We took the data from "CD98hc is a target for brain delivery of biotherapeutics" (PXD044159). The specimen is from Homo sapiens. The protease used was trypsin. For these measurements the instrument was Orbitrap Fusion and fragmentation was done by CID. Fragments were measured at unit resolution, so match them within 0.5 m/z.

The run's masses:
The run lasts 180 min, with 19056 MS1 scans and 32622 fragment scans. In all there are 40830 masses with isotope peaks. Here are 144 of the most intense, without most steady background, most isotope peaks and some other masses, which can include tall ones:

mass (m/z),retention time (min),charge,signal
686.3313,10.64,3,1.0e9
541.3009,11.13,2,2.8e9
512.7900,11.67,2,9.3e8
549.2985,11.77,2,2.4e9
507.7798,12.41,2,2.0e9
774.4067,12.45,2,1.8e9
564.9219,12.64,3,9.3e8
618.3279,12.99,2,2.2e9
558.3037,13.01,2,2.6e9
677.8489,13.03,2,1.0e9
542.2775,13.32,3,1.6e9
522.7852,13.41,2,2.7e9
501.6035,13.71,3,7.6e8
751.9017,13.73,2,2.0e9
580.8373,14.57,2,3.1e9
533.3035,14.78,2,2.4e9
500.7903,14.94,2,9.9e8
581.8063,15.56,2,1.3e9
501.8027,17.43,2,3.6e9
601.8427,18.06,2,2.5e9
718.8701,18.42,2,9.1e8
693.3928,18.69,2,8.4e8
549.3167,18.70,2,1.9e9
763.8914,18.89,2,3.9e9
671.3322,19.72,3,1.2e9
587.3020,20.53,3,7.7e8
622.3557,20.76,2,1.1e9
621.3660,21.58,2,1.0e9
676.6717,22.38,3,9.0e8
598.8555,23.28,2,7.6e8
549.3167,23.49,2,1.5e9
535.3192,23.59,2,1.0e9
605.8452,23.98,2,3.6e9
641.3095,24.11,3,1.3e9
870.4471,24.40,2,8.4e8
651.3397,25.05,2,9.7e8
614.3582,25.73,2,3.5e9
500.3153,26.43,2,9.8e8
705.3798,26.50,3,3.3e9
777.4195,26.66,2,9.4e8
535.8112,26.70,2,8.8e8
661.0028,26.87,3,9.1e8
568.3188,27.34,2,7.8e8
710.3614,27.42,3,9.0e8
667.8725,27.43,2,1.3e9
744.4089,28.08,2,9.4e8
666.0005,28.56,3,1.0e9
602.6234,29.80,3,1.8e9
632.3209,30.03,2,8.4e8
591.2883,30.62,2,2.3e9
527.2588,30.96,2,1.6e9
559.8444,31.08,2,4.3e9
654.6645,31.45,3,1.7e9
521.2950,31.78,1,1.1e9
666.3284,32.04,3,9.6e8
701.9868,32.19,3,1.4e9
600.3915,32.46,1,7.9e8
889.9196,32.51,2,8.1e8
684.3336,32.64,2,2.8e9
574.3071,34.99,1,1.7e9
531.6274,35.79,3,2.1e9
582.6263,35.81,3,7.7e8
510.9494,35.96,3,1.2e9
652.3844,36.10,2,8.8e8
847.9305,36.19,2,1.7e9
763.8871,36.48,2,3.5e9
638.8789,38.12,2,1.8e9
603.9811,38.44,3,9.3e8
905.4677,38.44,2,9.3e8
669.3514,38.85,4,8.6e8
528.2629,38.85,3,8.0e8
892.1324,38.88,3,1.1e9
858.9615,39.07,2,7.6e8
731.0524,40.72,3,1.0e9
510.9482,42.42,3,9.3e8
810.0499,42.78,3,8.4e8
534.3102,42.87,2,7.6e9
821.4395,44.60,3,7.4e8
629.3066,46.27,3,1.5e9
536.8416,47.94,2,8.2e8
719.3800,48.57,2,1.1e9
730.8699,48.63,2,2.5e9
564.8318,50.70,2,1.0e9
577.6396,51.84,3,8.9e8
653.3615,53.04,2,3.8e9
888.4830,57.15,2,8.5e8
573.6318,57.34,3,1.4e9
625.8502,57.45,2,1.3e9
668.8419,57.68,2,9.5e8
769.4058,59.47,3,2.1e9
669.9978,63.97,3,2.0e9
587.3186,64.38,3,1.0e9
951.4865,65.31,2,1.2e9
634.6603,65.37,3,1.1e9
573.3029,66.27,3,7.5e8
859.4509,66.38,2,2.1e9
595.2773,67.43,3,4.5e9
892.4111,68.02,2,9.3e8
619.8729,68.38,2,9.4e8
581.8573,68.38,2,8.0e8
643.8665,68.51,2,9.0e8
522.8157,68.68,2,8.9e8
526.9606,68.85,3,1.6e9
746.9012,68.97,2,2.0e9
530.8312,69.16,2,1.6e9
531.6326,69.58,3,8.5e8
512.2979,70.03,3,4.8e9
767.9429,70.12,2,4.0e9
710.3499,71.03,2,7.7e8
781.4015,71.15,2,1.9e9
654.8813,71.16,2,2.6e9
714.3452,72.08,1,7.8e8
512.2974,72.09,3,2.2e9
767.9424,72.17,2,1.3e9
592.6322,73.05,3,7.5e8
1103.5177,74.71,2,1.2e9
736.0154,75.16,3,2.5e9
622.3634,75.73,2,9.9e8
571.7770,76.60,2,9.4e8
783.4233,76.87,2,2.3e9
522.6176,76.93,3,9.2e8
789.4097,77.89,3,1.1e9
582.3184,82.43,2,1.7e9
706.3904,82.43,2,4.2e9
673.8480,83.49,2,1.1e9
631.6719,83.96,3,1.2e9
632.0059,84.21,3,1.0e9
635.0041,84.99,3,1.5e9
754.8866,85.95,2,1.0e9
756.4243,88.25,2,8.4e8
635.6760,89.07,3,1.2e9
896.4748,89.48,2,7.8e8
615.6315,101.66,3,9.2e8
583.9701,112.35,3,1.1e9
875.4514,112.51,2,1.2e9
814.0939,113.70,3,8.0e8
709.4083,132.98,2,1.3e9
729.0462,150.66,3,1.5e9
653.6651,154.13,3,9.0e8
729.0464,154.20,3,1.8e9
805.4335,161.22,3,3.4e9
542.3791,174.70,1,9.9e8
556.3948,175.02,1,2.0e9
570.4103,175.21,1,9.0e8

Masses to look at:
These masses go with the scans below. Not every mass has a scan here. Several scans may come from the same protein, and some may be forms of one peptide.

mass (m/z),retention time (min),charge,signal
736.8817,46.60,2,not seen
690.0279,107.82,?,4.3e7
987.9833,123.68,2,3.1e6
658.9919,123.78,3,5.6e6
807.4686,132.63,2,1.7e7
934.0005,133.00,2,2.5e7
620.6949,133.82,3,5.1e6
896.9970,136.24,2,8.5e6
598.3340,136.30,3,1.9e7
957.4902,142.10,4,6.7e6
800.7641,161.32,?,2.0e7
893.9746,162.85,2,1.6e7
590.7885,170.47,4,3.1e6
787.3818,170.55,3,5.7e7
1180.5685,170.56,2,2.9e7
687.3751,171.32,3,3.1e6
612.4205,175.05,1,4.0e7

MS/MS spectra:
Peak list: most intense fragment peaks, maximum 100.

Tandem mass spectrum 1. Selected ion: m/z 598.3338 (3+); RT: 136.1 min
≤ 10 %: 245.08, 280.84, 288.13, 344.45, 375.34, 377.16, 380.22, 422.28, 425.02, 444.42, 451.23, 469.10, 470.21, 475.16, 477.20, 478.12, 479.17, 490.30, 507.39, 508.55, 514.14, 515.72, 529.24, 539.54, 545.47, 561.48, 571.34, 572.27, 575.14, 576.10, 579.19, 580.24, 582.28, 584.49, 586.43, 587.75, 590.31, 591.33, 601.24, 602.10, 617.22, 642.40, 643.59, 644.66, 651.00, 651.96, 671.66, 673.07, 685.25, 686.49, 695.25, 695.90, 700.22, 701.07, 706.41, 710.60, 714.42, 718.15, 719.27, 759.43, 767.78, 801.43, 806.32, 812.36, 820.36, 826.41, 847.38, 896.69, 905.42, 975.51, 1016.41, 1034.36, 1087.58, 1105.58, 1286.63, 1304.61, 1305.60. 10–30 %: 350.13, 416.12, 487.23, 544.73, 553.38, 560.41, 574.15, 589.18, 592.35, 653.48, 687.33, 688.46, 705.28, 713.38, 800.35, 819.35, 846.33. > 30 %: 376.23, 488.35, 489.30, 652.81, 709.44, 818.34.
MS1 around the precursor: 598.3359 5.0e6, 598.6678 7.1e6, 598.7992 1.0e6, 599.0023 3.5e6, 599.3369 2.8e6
Best hit: EEYAVLISEAQAIK[+229.1629]
ID confidence: 0.99
Competing matches: n/a
Protein: Cytoplasmic dynein 1 heavy chain 1 (DYNC1H1, Q14204)
Interpreted peaks: {"y1": 376.23, "y3": 560.41, "y4": 688.46, "y5": 759.43, "y7": 975.51, "y7++": 488.35, "y10++": 651.00, "y11++": 686.49, "b6": 705.28, "b7": 818.34, "b8": 905.42, "b9": 1034.36, "b10": 1105.58, "b10++": 553.38, "b12": 1304.61, "b12++": 652.81, "b13++": 709.44, "b4-H2O": 475.16, "b5-H2O": 574.15, "b6-H2O": 687.33, "b7-H2O": 800.35, "y10-NH3++ or y10-H2O++": 642.40, "y1 isotope": 377.16, "y3 isotope": 561.48, "b5-H2O isotope": 575.14, "b6 isotope": 706.41, "b7-H2O isotope": 801.43, "b7 isotope": 819.35, "b12 isotope": 1305.60}

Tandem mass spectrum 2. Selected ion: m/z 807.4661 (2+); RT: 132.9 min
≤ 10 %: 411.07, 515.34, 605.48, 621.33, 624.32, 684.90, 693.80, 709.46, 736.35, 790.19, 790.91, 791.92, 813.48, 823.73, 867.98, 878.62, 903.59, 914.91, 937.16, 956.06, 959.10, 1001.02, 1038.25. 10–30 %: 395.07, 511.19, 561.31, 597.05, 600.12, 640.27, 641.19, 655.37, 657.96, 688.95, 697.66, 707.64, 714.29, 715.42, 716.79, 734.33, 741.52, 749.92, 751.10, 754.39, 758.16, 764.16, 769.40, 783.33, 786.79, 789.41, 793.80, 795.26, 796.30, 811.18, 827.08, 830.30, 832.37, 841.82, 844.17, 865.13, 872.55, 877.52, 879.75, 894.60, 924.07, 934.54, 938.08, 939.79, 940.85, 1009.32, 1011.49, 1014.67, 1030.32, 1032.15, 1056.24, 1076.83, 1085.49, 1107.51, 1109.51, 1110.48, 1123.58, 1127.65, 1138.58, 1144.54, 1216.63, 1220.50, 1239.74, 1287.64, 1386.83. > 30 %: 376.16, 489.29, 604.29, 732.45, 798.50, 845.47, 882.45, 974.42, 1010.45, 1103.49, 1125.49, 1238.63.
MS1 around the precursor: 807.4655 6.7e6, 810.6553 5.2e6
Best hit: VQVALEELQDLK[+229.1629]
ID confidence: 0.99
Competing matches: n/a
Protein: Cytoplasmic dynein 1 heavy chain 1 (DYNC1H1, Q14204)
Interpreted peaks: {"y1": 376.16, "y2": 489.29, "y3": 604.29, "y4": 732.45, "y5": 845.47, "y6": 974.42, "y7": 1103.49, "y8": 1216.63, "y9": 1287.64, "y10": 1386.83, "y10++": 693.80, "b5": 511.19, "b6": 640.27, "b7": 769.40, "b8": 882.45, "b9": 1010.45, "b10": 1125.49, "b11": 1238.63, "y7-H2O": 1085.49, "b10-H2O": 1107.51, "p-H2O++": 798.50, "y3 isotope": 605.48, "b6 isotope": 641.19, "b9 isotope": 1011.49, "b11 isotope": 1239.74}

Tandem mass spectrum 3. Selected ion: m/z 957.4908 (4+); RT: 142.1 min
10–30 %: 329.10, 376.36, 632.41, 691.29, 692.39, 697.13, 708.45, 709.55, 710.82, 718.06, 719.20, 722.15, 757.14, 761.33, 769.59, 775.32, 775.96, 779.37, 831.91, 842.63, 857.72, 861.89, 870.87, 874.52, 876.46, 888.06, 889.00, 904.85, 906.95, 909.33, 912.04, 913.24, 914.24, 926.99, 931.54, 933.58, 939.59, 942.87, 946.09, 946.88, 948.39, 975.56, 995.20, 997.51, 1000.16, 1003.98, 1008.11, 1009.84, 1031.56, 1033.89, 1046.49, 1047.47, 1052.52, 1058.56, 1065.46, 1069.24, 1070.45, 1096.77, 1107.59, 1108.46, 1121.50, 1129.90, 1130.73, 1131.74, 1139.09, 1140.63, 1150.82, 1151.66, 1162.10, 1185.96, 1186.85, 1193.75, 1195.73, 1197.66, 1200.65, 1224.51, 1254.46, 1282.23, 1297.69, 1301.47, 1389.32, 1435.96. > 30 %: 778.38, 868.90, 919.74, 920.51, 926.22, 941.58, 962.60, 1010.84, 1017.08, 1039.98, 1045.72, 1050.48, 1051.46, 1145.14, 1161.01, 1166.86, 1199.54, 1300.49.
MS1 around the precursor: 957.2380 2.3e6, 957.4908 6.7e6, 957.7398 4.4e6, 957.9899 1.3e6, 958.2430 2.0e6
Best hit: [+229.1629]-VPLVAPEDLRDDIIENAPTTHTEEYSGEEK[+229.1629] as its M+1 isotope
ID confidence: 0.80
Competing matches: [+229.1629]-VPLVAPEDLRDDIIEN[+0.9840]APTTHTEEYSGEEK[+229.1629] (0.10)
Protein: Protein arginine N-methyltransferase 5 (PRMT5, O14744)
Interpreted peaks (first sequence): {"y1": 376.36, "y4": 691.29, "y5": 778.38, "y6": 941.58, "y7": 1070.45, "y8": 1199.54, "y9": 1300.49, "y13++": 868.90, "y18++": 1139.09, "y22+++": 926.22, "y25+++": 1039.98, "y29+++": 1166.86, "b1": 329.10, "b8": 1050.48, "b11++": 718.06, "b13++": 831.91, "b17++": 1045.72, "b23+++": 919.74, "b24+++": 962.60, "y5-NH3": 761.33, "b25+++ or y16-H2O++": 1017.08, "y5 isotope": 779.37, "b8 isotope": 1051.46, "y8 isotope": 1200.65, "y9 isotope": 1301.47}

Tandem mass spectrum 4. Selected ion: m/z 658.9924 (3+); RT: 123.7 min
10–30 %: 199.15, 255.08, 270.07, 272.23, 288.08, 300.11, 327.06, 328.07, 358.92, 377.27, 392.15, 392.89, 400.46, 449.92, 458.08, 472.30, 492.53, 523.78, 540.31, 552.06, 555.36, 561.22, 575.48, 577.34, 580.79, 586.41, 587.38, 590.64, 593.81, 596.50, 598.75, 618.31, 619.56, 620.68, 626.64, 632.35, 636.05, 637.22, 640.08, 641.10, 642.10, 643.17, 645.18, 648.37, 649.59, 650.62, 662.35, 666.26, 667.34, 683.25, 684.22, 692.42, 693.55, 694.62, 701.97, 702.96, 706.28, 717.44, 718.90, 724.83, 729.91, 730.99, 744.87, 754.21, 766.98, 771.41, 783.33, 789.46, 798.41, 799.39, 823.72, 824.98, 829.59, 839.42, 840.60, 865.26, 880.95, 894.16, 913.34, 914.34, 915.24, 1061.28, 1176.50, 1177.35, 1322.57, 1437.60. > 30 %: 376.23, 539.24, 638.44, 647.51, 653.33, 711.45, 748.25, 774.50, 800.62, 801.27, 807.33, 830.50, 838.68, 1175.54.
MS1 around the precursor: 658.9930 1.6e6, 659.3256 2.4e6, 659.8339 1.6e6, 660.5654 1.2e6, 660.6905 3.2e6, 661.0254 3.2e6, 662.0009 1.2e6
Best hit: VVENLQDDFDFNYK[+229.1629]
ID confidence: 0.99
Competing matches: n/a
Protein: Signal transducer and activator of transcription 3 (STAT3, P40763)
Interpreted peaks: {"y1": 376.23, "y2": 539.24, "y3": 653.33, "y5": 915.24, "b2": 199.15, "b5": 555.36, "b6": 683.25, "b7": 798.41, "b8": 913.34, "b10": 1175.54, "b11": 1322.57, "b12++": 718.90, "y4-NH3": 783.33, "b6-NH3": 666.26, "a3": 300.11, "b13++ or y4": 800.62, "y1 isotope": 377.27, "y2 isotope": 540.31, "b10 isotope": 1176.50}

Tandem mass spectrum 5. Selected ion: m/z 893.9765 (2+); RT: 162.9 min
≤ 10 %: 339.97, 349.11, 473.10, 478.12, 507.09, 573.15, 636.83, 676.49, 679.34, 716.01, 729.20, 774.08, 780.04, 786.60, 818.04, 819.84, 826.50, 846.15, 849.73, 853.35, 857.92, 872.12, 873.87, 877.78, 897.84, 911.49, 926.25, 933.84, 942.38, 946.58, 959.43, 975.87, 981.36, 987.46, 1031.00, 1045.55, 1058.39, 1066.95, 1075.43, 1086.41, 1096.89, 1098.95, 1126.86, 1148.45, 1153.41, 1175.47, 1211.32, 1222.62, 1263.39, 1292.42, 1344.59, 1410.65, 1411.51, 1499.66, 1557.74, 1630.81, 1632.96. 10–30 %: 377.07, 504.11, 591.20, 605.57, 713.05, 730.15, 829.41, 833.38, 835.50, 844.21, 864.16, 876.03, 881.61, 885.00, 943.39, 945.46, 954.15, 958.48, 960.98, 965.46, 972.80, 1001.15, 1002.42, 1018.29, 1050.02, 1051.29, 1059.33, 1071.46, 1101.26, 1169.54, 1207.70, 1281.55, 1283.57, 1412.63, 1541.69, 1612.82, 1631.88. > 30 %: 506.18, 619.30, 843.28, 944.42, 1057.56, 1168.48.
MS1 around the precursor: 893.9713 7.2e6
Best hit: [+229.1629]-FELPLDIPEEEAR
ID confidence: 0.99
Competing matches: n/a
Protein: Protein unc-13 homolog A (UNC13A, Q9UPW8)
Interpreted peaks: {"y4": 504.11, "y6": 730.15, "y7": 843.28, "y8": 958.48, "y9": 1071.46, "y10": 1168.48, "y11": 1281.55, "y12": 1410.65, "b1": 377.07, "b2": 506.18, "b3": 619.30, "b5": 829.41, "b6": 944.42, "b7": 1057.56, "b9": 1283.57, "b10": 1412.63, "b11": 1541.69, "b12": 1612.82, "a1": 349.11, "a2": 478.12, "a3": 591.20, "p-H2O++": 885.00, "b2 isotope": 507.09, "y7 isotope": 844.21, "b6 isotope": 945.46, "b7 isotope": 1058.39, "y10 isotope": 1169.54, "y12 isotope": 1411.51}

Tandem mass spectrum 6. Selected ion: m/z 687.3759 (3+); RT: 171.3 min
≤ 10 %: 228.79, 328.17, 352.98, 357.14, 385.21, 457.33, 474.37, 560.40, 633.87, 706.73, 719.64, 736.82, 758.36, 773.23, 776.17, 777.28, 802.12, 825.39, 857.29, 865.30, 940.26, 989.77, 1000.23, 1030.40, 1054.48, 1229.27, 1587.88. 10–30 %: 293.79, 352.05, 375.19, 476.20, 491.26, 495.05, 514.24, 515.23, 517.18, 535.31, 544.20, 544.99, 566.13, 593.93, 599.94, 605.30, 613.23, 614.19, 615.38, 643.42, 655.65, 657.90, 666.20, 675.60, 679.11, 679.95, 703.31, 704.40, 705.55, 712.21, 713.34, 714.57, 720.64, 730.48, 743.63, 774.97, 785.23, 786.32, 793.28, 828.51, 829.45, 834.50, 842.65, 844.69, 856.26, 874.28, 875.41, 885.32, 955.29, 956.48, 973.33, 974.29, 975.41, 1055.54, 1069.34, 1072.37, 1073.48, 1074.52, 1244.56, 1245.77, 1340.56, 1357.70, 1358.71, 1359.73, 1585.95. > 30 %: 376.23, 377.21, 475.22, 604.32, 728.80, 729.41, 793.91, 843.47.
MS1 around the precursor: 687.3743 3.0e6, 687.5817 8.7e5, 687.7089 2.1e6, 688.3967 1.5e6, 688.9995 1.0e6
Best hit: MSINAEEVVVGDLVEVK[+229.1629]
ID confidence: 0.99
Competing matches: n/a
Protein: Sodium/potassium-transporting ATPase subunit alpha-1 (ATP1A1, P05023)
Interpreted peaks: {"y1": 376.23, "y2": 475.22, "y3": 604.32, "y4": 703.31, "y8++": 544.20, "y9++": 593.93, "y10++": 643.42, "b5": 517.18, "b8": 874.28, "b9": 973.33, "b10": 1072.37, "b12": 1244.56, "b14++": 728.80, "b15++": 793.28, "b10-H2O": 1054.48, "y1 isotope": 377.21, "y2 isotope": 476.20, "y3 isotope": 605.30, "b8 isotope": 875.41}

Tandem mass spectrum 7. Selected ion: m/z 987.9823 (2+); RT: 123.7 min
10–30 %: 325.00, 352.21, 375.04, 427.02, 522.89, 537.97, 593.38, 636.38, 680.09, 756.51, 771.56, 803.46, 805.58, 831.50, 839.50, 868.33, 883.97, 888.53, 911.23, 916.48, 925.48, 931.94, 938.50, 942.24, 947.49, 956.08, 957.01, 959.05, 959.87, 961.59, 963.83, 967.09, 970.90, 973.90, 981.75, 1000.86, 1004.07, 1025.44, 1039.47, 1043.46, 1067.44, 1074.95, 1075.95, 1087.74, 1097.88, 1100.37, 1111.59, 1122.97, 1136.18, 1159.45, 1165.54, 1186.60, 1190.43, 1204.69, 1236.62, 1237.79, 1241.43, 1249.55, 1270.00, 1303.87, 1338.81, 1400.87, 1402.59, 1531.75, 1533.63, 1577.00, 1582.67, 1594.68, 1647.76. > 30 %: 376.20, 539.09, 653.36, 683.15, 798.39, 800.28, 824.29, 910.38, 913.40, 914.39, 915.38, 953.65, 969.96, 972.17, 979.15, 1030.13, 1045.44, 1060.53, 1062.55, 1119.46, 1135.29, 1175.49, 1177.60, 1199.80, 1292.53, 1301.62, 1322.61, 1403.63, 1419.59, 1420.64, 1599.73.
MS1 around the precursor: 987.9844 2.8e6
Same neutral mass as scan 4, at another charge and at about the same time. Recurring here: scan 4's b7, b8, b10, b11, y1, y2, y3 and y5.
Best hit: VVENLQDDFDFNYK[+229.1629]
ID confidence: 0.99
Competing matches: n/a
Protein: Signal transducer and activator of transcription 3 (STAT3, P40763)
Interpreted peaks: {"y1": 376.20, "y2": 539.09, "y3": 653.36, "y4": 800.28, "y5": 915.38, "y6": 1062.55, "y7": 1177.60, "y8": 1292.53, "y9": 1420.64, "y10": 1533.63, "y11": 1647.76, "y11++": 824.29, "y13++": 938.50, "b6": 683.15, "b7": 798.39, "b8": 913.40, "b9": 1060.53, "b10": 1175.49, "b11": 1322.61, "b13": 1599.73, "y3-NH3": 636.38, "y9-H2O": 1402.59, "b9-NH3": 1043.46, "b13-NH3": 1582.67, "p-H2O++": 979.15, "y5 isotope": 916.48}

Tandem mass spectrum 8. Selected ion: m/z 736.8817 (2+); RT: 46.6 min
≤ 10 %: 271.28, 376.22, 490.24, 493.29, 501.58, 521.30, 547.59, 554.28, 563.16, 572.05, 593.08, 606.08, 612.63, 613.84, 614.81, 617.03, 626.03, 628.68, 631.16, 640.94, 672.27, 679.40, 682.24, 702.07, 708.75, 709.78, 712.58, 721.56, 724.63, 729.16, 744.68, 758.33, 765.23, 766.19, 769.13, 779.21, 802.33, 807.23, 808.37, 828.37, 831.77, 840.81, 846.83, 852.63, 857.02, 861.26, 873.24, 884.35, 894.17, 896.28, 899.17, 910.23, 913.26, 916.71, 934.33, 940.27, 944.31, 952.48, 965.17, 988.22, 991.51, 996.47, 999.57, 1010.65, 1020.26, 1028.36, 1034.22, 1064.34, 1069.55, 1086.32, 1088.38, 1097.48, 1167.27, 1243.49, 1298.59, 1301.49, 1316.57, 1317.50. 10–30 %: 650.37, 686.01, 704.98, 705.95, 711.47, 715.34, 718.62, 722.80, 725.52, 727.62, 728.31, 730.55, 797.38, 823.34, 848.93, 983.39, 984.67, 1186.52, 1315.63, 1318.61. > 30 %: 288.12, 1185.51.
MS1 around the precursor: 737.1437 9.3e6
Best hit: K[+229.1629]YEFGESDLR
ID confidence: 0.70
Competing matches: n/a
Protein: Cytoplasmic dynein 1 heavy chain 1 (DYNC1H1, Q14204), if the peptide is right
Interpreted peaks: {"y2": 288.12, "y4": 490.24, "y7": 823.34, "y8": 952.48, "b2": 521.30, "b3": 650.37, "b4": 797.38, "b6": 983.39, "b8": 1185.51, "b9": 1298.59, "y8-H2O": 934.33, "y9-H2O": 1097.48, "a2": 493.29, "b8 isotope": 1186.52}

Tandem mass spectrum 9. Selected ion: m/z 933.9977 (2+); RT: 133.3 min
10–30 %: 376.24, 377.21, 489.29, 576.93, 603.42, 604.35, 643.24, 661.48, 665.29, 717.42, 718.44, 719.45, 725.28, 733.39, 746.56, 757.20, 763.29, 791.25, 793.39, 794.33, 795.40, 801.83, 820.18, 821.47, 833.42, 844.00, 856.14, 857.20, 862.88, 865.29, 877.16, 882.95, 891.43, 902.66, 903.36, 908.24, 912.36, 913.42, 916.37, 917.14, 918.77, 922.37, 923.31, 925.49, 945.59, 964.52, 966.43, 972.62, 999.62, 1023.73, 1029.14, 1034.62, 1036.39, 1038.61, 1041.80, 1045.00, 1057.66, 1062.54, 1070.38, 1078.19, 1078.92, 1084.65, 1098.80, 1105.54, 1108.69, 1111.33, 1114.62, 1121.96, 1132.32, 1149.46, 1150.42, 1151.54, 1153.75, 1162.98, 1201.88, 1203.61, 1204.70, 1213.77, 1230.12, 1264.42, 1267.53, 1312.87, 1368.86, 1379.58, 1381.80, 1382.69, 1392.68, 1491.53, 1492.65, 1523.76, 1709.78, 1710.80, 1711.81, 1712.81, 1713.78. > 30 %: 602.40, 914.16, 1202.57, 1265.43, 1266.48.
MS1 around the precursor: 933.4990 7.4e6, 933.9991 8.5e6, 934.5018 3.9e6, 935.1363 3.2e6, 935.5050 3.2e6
Best hit: [+229.1629]-DMTSEQ[+0.9840]LDDILK[+229.1629]
ID confidence: 0.30
Competing matches: [+229.1629]-DMTSEQLDDILK[+229.1629] as its M+1 isotope (0.25)
The 1 Da shift has two readings: isotope or deamidation.
Protein: Sodium/potassium-transporting ATPase subunit alpha-1 (ATP1A1, P05023), if the peptide is right
Interpreted peaks (first sequence): {"y1": 376.24, "y2": 489.29, "y3": 602.40, "y4": 717.42, "y6": 945.59, "y8": 1203.61, "b5": 793.39, "b6": 922.37, "b8": 1150.42, "b9": 1265.43}

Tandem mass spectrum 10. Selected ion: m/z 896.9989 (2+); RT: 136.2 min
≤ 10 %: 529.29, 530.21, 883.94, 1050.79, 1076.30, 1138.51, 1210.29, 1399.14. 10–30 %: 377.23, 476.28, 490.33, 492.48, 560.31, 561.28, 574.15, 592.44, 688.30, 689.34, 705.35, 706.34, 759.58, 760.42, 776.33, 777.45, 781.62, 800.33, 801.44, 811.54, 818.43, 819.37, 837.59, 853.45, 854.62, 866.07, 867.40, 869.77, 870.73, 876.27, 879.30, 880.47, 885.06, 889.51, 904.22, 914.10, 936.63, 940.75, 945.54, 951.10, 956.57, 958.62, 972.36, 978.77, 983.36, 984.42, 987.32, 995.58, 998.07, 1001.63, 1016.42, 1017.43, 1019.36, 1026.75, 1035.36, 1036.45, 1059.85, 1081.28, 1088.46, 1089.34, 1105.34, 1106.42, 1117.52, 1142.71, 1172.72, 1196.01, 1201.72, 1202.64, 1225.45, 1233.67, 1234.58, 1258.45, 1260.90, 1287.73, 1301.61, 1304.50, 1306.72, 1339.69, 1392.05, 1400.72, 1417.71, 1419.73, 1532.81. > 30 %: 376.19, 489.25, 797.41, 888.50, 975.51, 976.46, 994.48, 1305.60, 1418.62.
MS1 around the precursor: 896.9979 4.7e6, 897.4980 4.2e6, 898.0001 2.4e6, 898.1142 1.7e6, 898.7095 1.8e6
The same neutral mass as scan 1, in a different charge state and at about the same time. Recurring here: that scan's b7, b10, b12, y1, y3, y4, y5 and y7.
Best hit: EEYAVLISEAQAIK[+229.1629]
ID confidence: 0.99
Competing matches: n/a
Protein: Cytoplasmic dynein 1 heavy chain 1 (DYNC1H1, Q14204)
Interpreted peaks: {"y1": 376.19, "y2": 489.25, "y3": 560.31, "y4": 688.30, "y5": 759.58, "y7": 975.51, "y8": 1088.46, "y9": 1201.72, "b6": 705.35, "b7": 818.43, "b10": 1105.34, "b11": 1233.67, "b12": 1304.50, "b13": 1417.71, "b5-H2O": 574.15, "b7-H2O": 800.33, "b9-H2O": 1016.42, "b13-NH3": 1400.72, "y1 isotope": 377.23, "y2 isotope": 490.33, "y4 isotope": 689.34, "b11 isotope": 1234.58}

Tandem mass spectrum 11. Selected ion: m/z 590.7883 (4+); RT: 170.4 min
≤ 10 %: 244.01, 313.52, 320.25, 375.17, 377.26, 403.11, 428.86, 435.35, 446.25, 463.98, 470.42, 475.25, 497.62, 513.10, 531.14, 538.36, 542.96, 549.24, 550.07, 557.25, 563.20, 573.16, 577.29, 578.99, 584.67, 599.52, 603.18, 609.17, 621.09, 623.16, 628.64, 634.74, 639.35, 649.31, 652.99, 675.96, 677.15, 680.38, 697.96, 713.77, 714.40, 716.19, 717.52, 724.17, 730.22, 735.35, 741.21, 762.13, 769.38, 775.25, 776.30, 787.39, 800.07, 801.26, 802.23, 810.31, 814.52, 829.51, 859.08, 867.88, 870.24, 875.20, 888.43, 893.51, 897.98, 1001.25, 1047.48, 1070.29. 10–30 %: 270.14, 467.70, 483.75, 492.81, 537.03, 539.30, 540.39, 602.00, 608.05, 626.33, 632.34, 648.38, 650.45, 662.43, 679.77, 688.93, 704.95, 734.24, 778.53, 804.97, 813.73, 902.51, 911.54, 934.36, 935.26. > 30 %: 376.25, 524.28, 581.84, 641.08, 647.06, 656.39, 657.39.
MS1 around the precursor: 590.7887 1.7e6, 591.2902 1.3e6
Best hit: TAFDDAIAELDTLNEDSYK[+229.1629]
ID confidence: 0.99
Competing matches: n/a
Protein: 14-3-3 protein gamma (YWHAG, P61981)
Interpreted peaks: {"y1": 376.25, "y2": 539.30, "y2++": 270.14, "y3": 626.33, "y4": 741.21, "y6++": 492.81, "y7++": 549.24, "y9++": 657.39, "y10++": 713.77, "y11++": 778.53, "y12++": 813.73, "b3": 320.25, "b6": 621.09, "b7": 734.24, "b9": 934.36, "b9++": 467.70, "b10": 1047.48, "b10++": 524.28, "b11++": 581.84, "b12++": 632.34, "b13++": 688.93, "b17++": 911.54, "b13-H2O++": 679.77, "b16-H2O++": 859.08, "b17-H2O++": 902.51, "y1 isotope": 377.26, "b7 isotope": 735.35, "b9 isotope": 935.26}

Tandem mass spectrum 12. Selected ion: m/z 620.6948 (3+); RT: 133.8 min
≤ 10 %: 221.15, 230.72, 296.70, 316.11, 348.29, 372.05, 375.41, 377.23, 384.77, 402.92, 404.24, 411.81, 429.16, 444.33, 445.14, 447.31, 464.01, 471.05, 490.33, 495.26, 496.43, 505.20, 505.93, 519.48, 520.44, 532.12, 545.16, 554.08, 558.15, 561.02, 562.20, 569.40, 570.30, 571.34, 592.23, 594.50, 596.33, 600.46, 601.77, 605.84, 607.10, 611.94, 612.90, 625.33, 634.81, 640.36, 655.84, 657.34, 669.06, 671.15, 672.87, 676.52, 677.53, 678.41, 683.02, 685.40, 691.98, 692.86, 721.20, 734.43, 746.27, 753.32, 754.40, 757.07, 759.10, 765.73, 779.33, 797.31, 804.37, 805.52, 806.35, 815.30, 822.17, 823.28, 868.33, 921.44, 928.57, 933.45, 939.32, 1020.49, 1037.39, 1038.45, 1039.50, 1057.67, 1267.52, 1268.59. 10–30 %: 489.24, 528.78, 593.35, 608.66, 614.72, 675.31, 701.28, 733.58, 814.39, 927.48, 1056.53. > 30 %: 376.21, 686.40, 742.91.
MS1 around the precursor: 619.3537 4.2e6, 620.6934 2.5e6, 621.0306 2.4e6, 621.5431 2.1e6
Best hit: [+229.1629]-VDTGVILEEGELK[+229.1629]
ID confidence: 0.99
Competing matches: n/a
Protein: Cleavage and polyadenylation specificity factor subunit 2 (CPSF2, Q9P2I0)
Interpreted peaks: {"y1": 376.21, "y2": 489.24, "y4": 675.31, "y5": 804.37, "y6": 933.45, "b3": 545.16, "b5": 701.28, "b6": 814.39, "b7": 927.48, "b8": 1056.53, "b8++": 528.78, "b9++": 593.35, "b11++": 686.40, "b12++": 742.91, "y4-H2O": 657.34, "p-H2O+++": 614.72, "y1 isotope": 377.23, "y2 isotope": 490.33, "y5 isotope": 805.52, "b6 isotope": 815.30, "b7 isotope": 928.57, "b8 isotope": 1057.67}

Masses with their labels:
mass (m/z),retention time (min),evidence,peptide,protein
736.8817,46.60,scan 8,K[+229.1629]YEFGESDLR (uncertain),"DYNC1H1, if the peptide is right"
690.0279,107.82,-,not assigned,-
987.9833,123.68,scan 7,VVENLQDDFDFNYK[+229.1629],STAT3
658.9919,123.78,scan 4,VVENLQDDFDFNYK[+229.1629],STAT3
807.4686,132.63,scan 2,VQVALEELQDLK[+229.1629],DYNC1H1
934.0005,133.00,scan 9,[+229.1629]-DMTSEQ[+0.9840]LDDILK[+229.1629] (only a guess),"ATP1A1, if the peptide is right"
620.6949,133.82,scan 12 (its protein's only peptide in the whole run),[+229.1629]-VDTGVILEEGELK[+229.1629],CPSF2 (rests on one peptide)
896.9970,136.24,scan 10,EEYAVLISEAQAIK[+229.1629],DYNC1H1
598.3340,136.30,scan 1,EEYAVLISEAQAIK[+229.1629],DYNC1H1
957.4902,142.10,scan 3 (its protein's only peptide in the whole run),[+229.1629]-VPLVAPEDLRDDIIENAPTTHTEEYSGEEK[+229.1629] as its M+1 isotope (modification uncertain),PRMT5 (rests on one peptide)
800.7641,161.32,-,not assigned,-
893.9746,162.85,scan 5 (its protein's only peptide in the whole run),[+229.1629]-FELPLDIPEEEAR,UNC13A (rests on one peptide)
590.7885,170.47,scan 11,TAFDDAIAELDTLNEDSYK[+229.1629],YWHAG
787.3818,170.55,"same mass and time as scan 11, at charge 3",TAFDDAIAELDTLNEDSYK[+229.1629],YWHAG
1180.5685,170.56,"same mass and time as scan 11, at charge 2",TAFDDAIAELDTLNEDSYK[+229.1629],YWHAG
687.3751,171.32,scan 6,MSINAEEVVVGDLVEVK[+229.1629],ATP1A1
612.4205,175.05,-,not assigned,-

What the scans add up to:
- Scans 1, 2 and 10: 2 peptides of Cytoplasmic dynein 1 heavy chain 1 (DYNC1H1, Q14204). These scans cover residues 1319-1330 and 3449-3462 of its 4646 residues. Scan 8 may belong here too.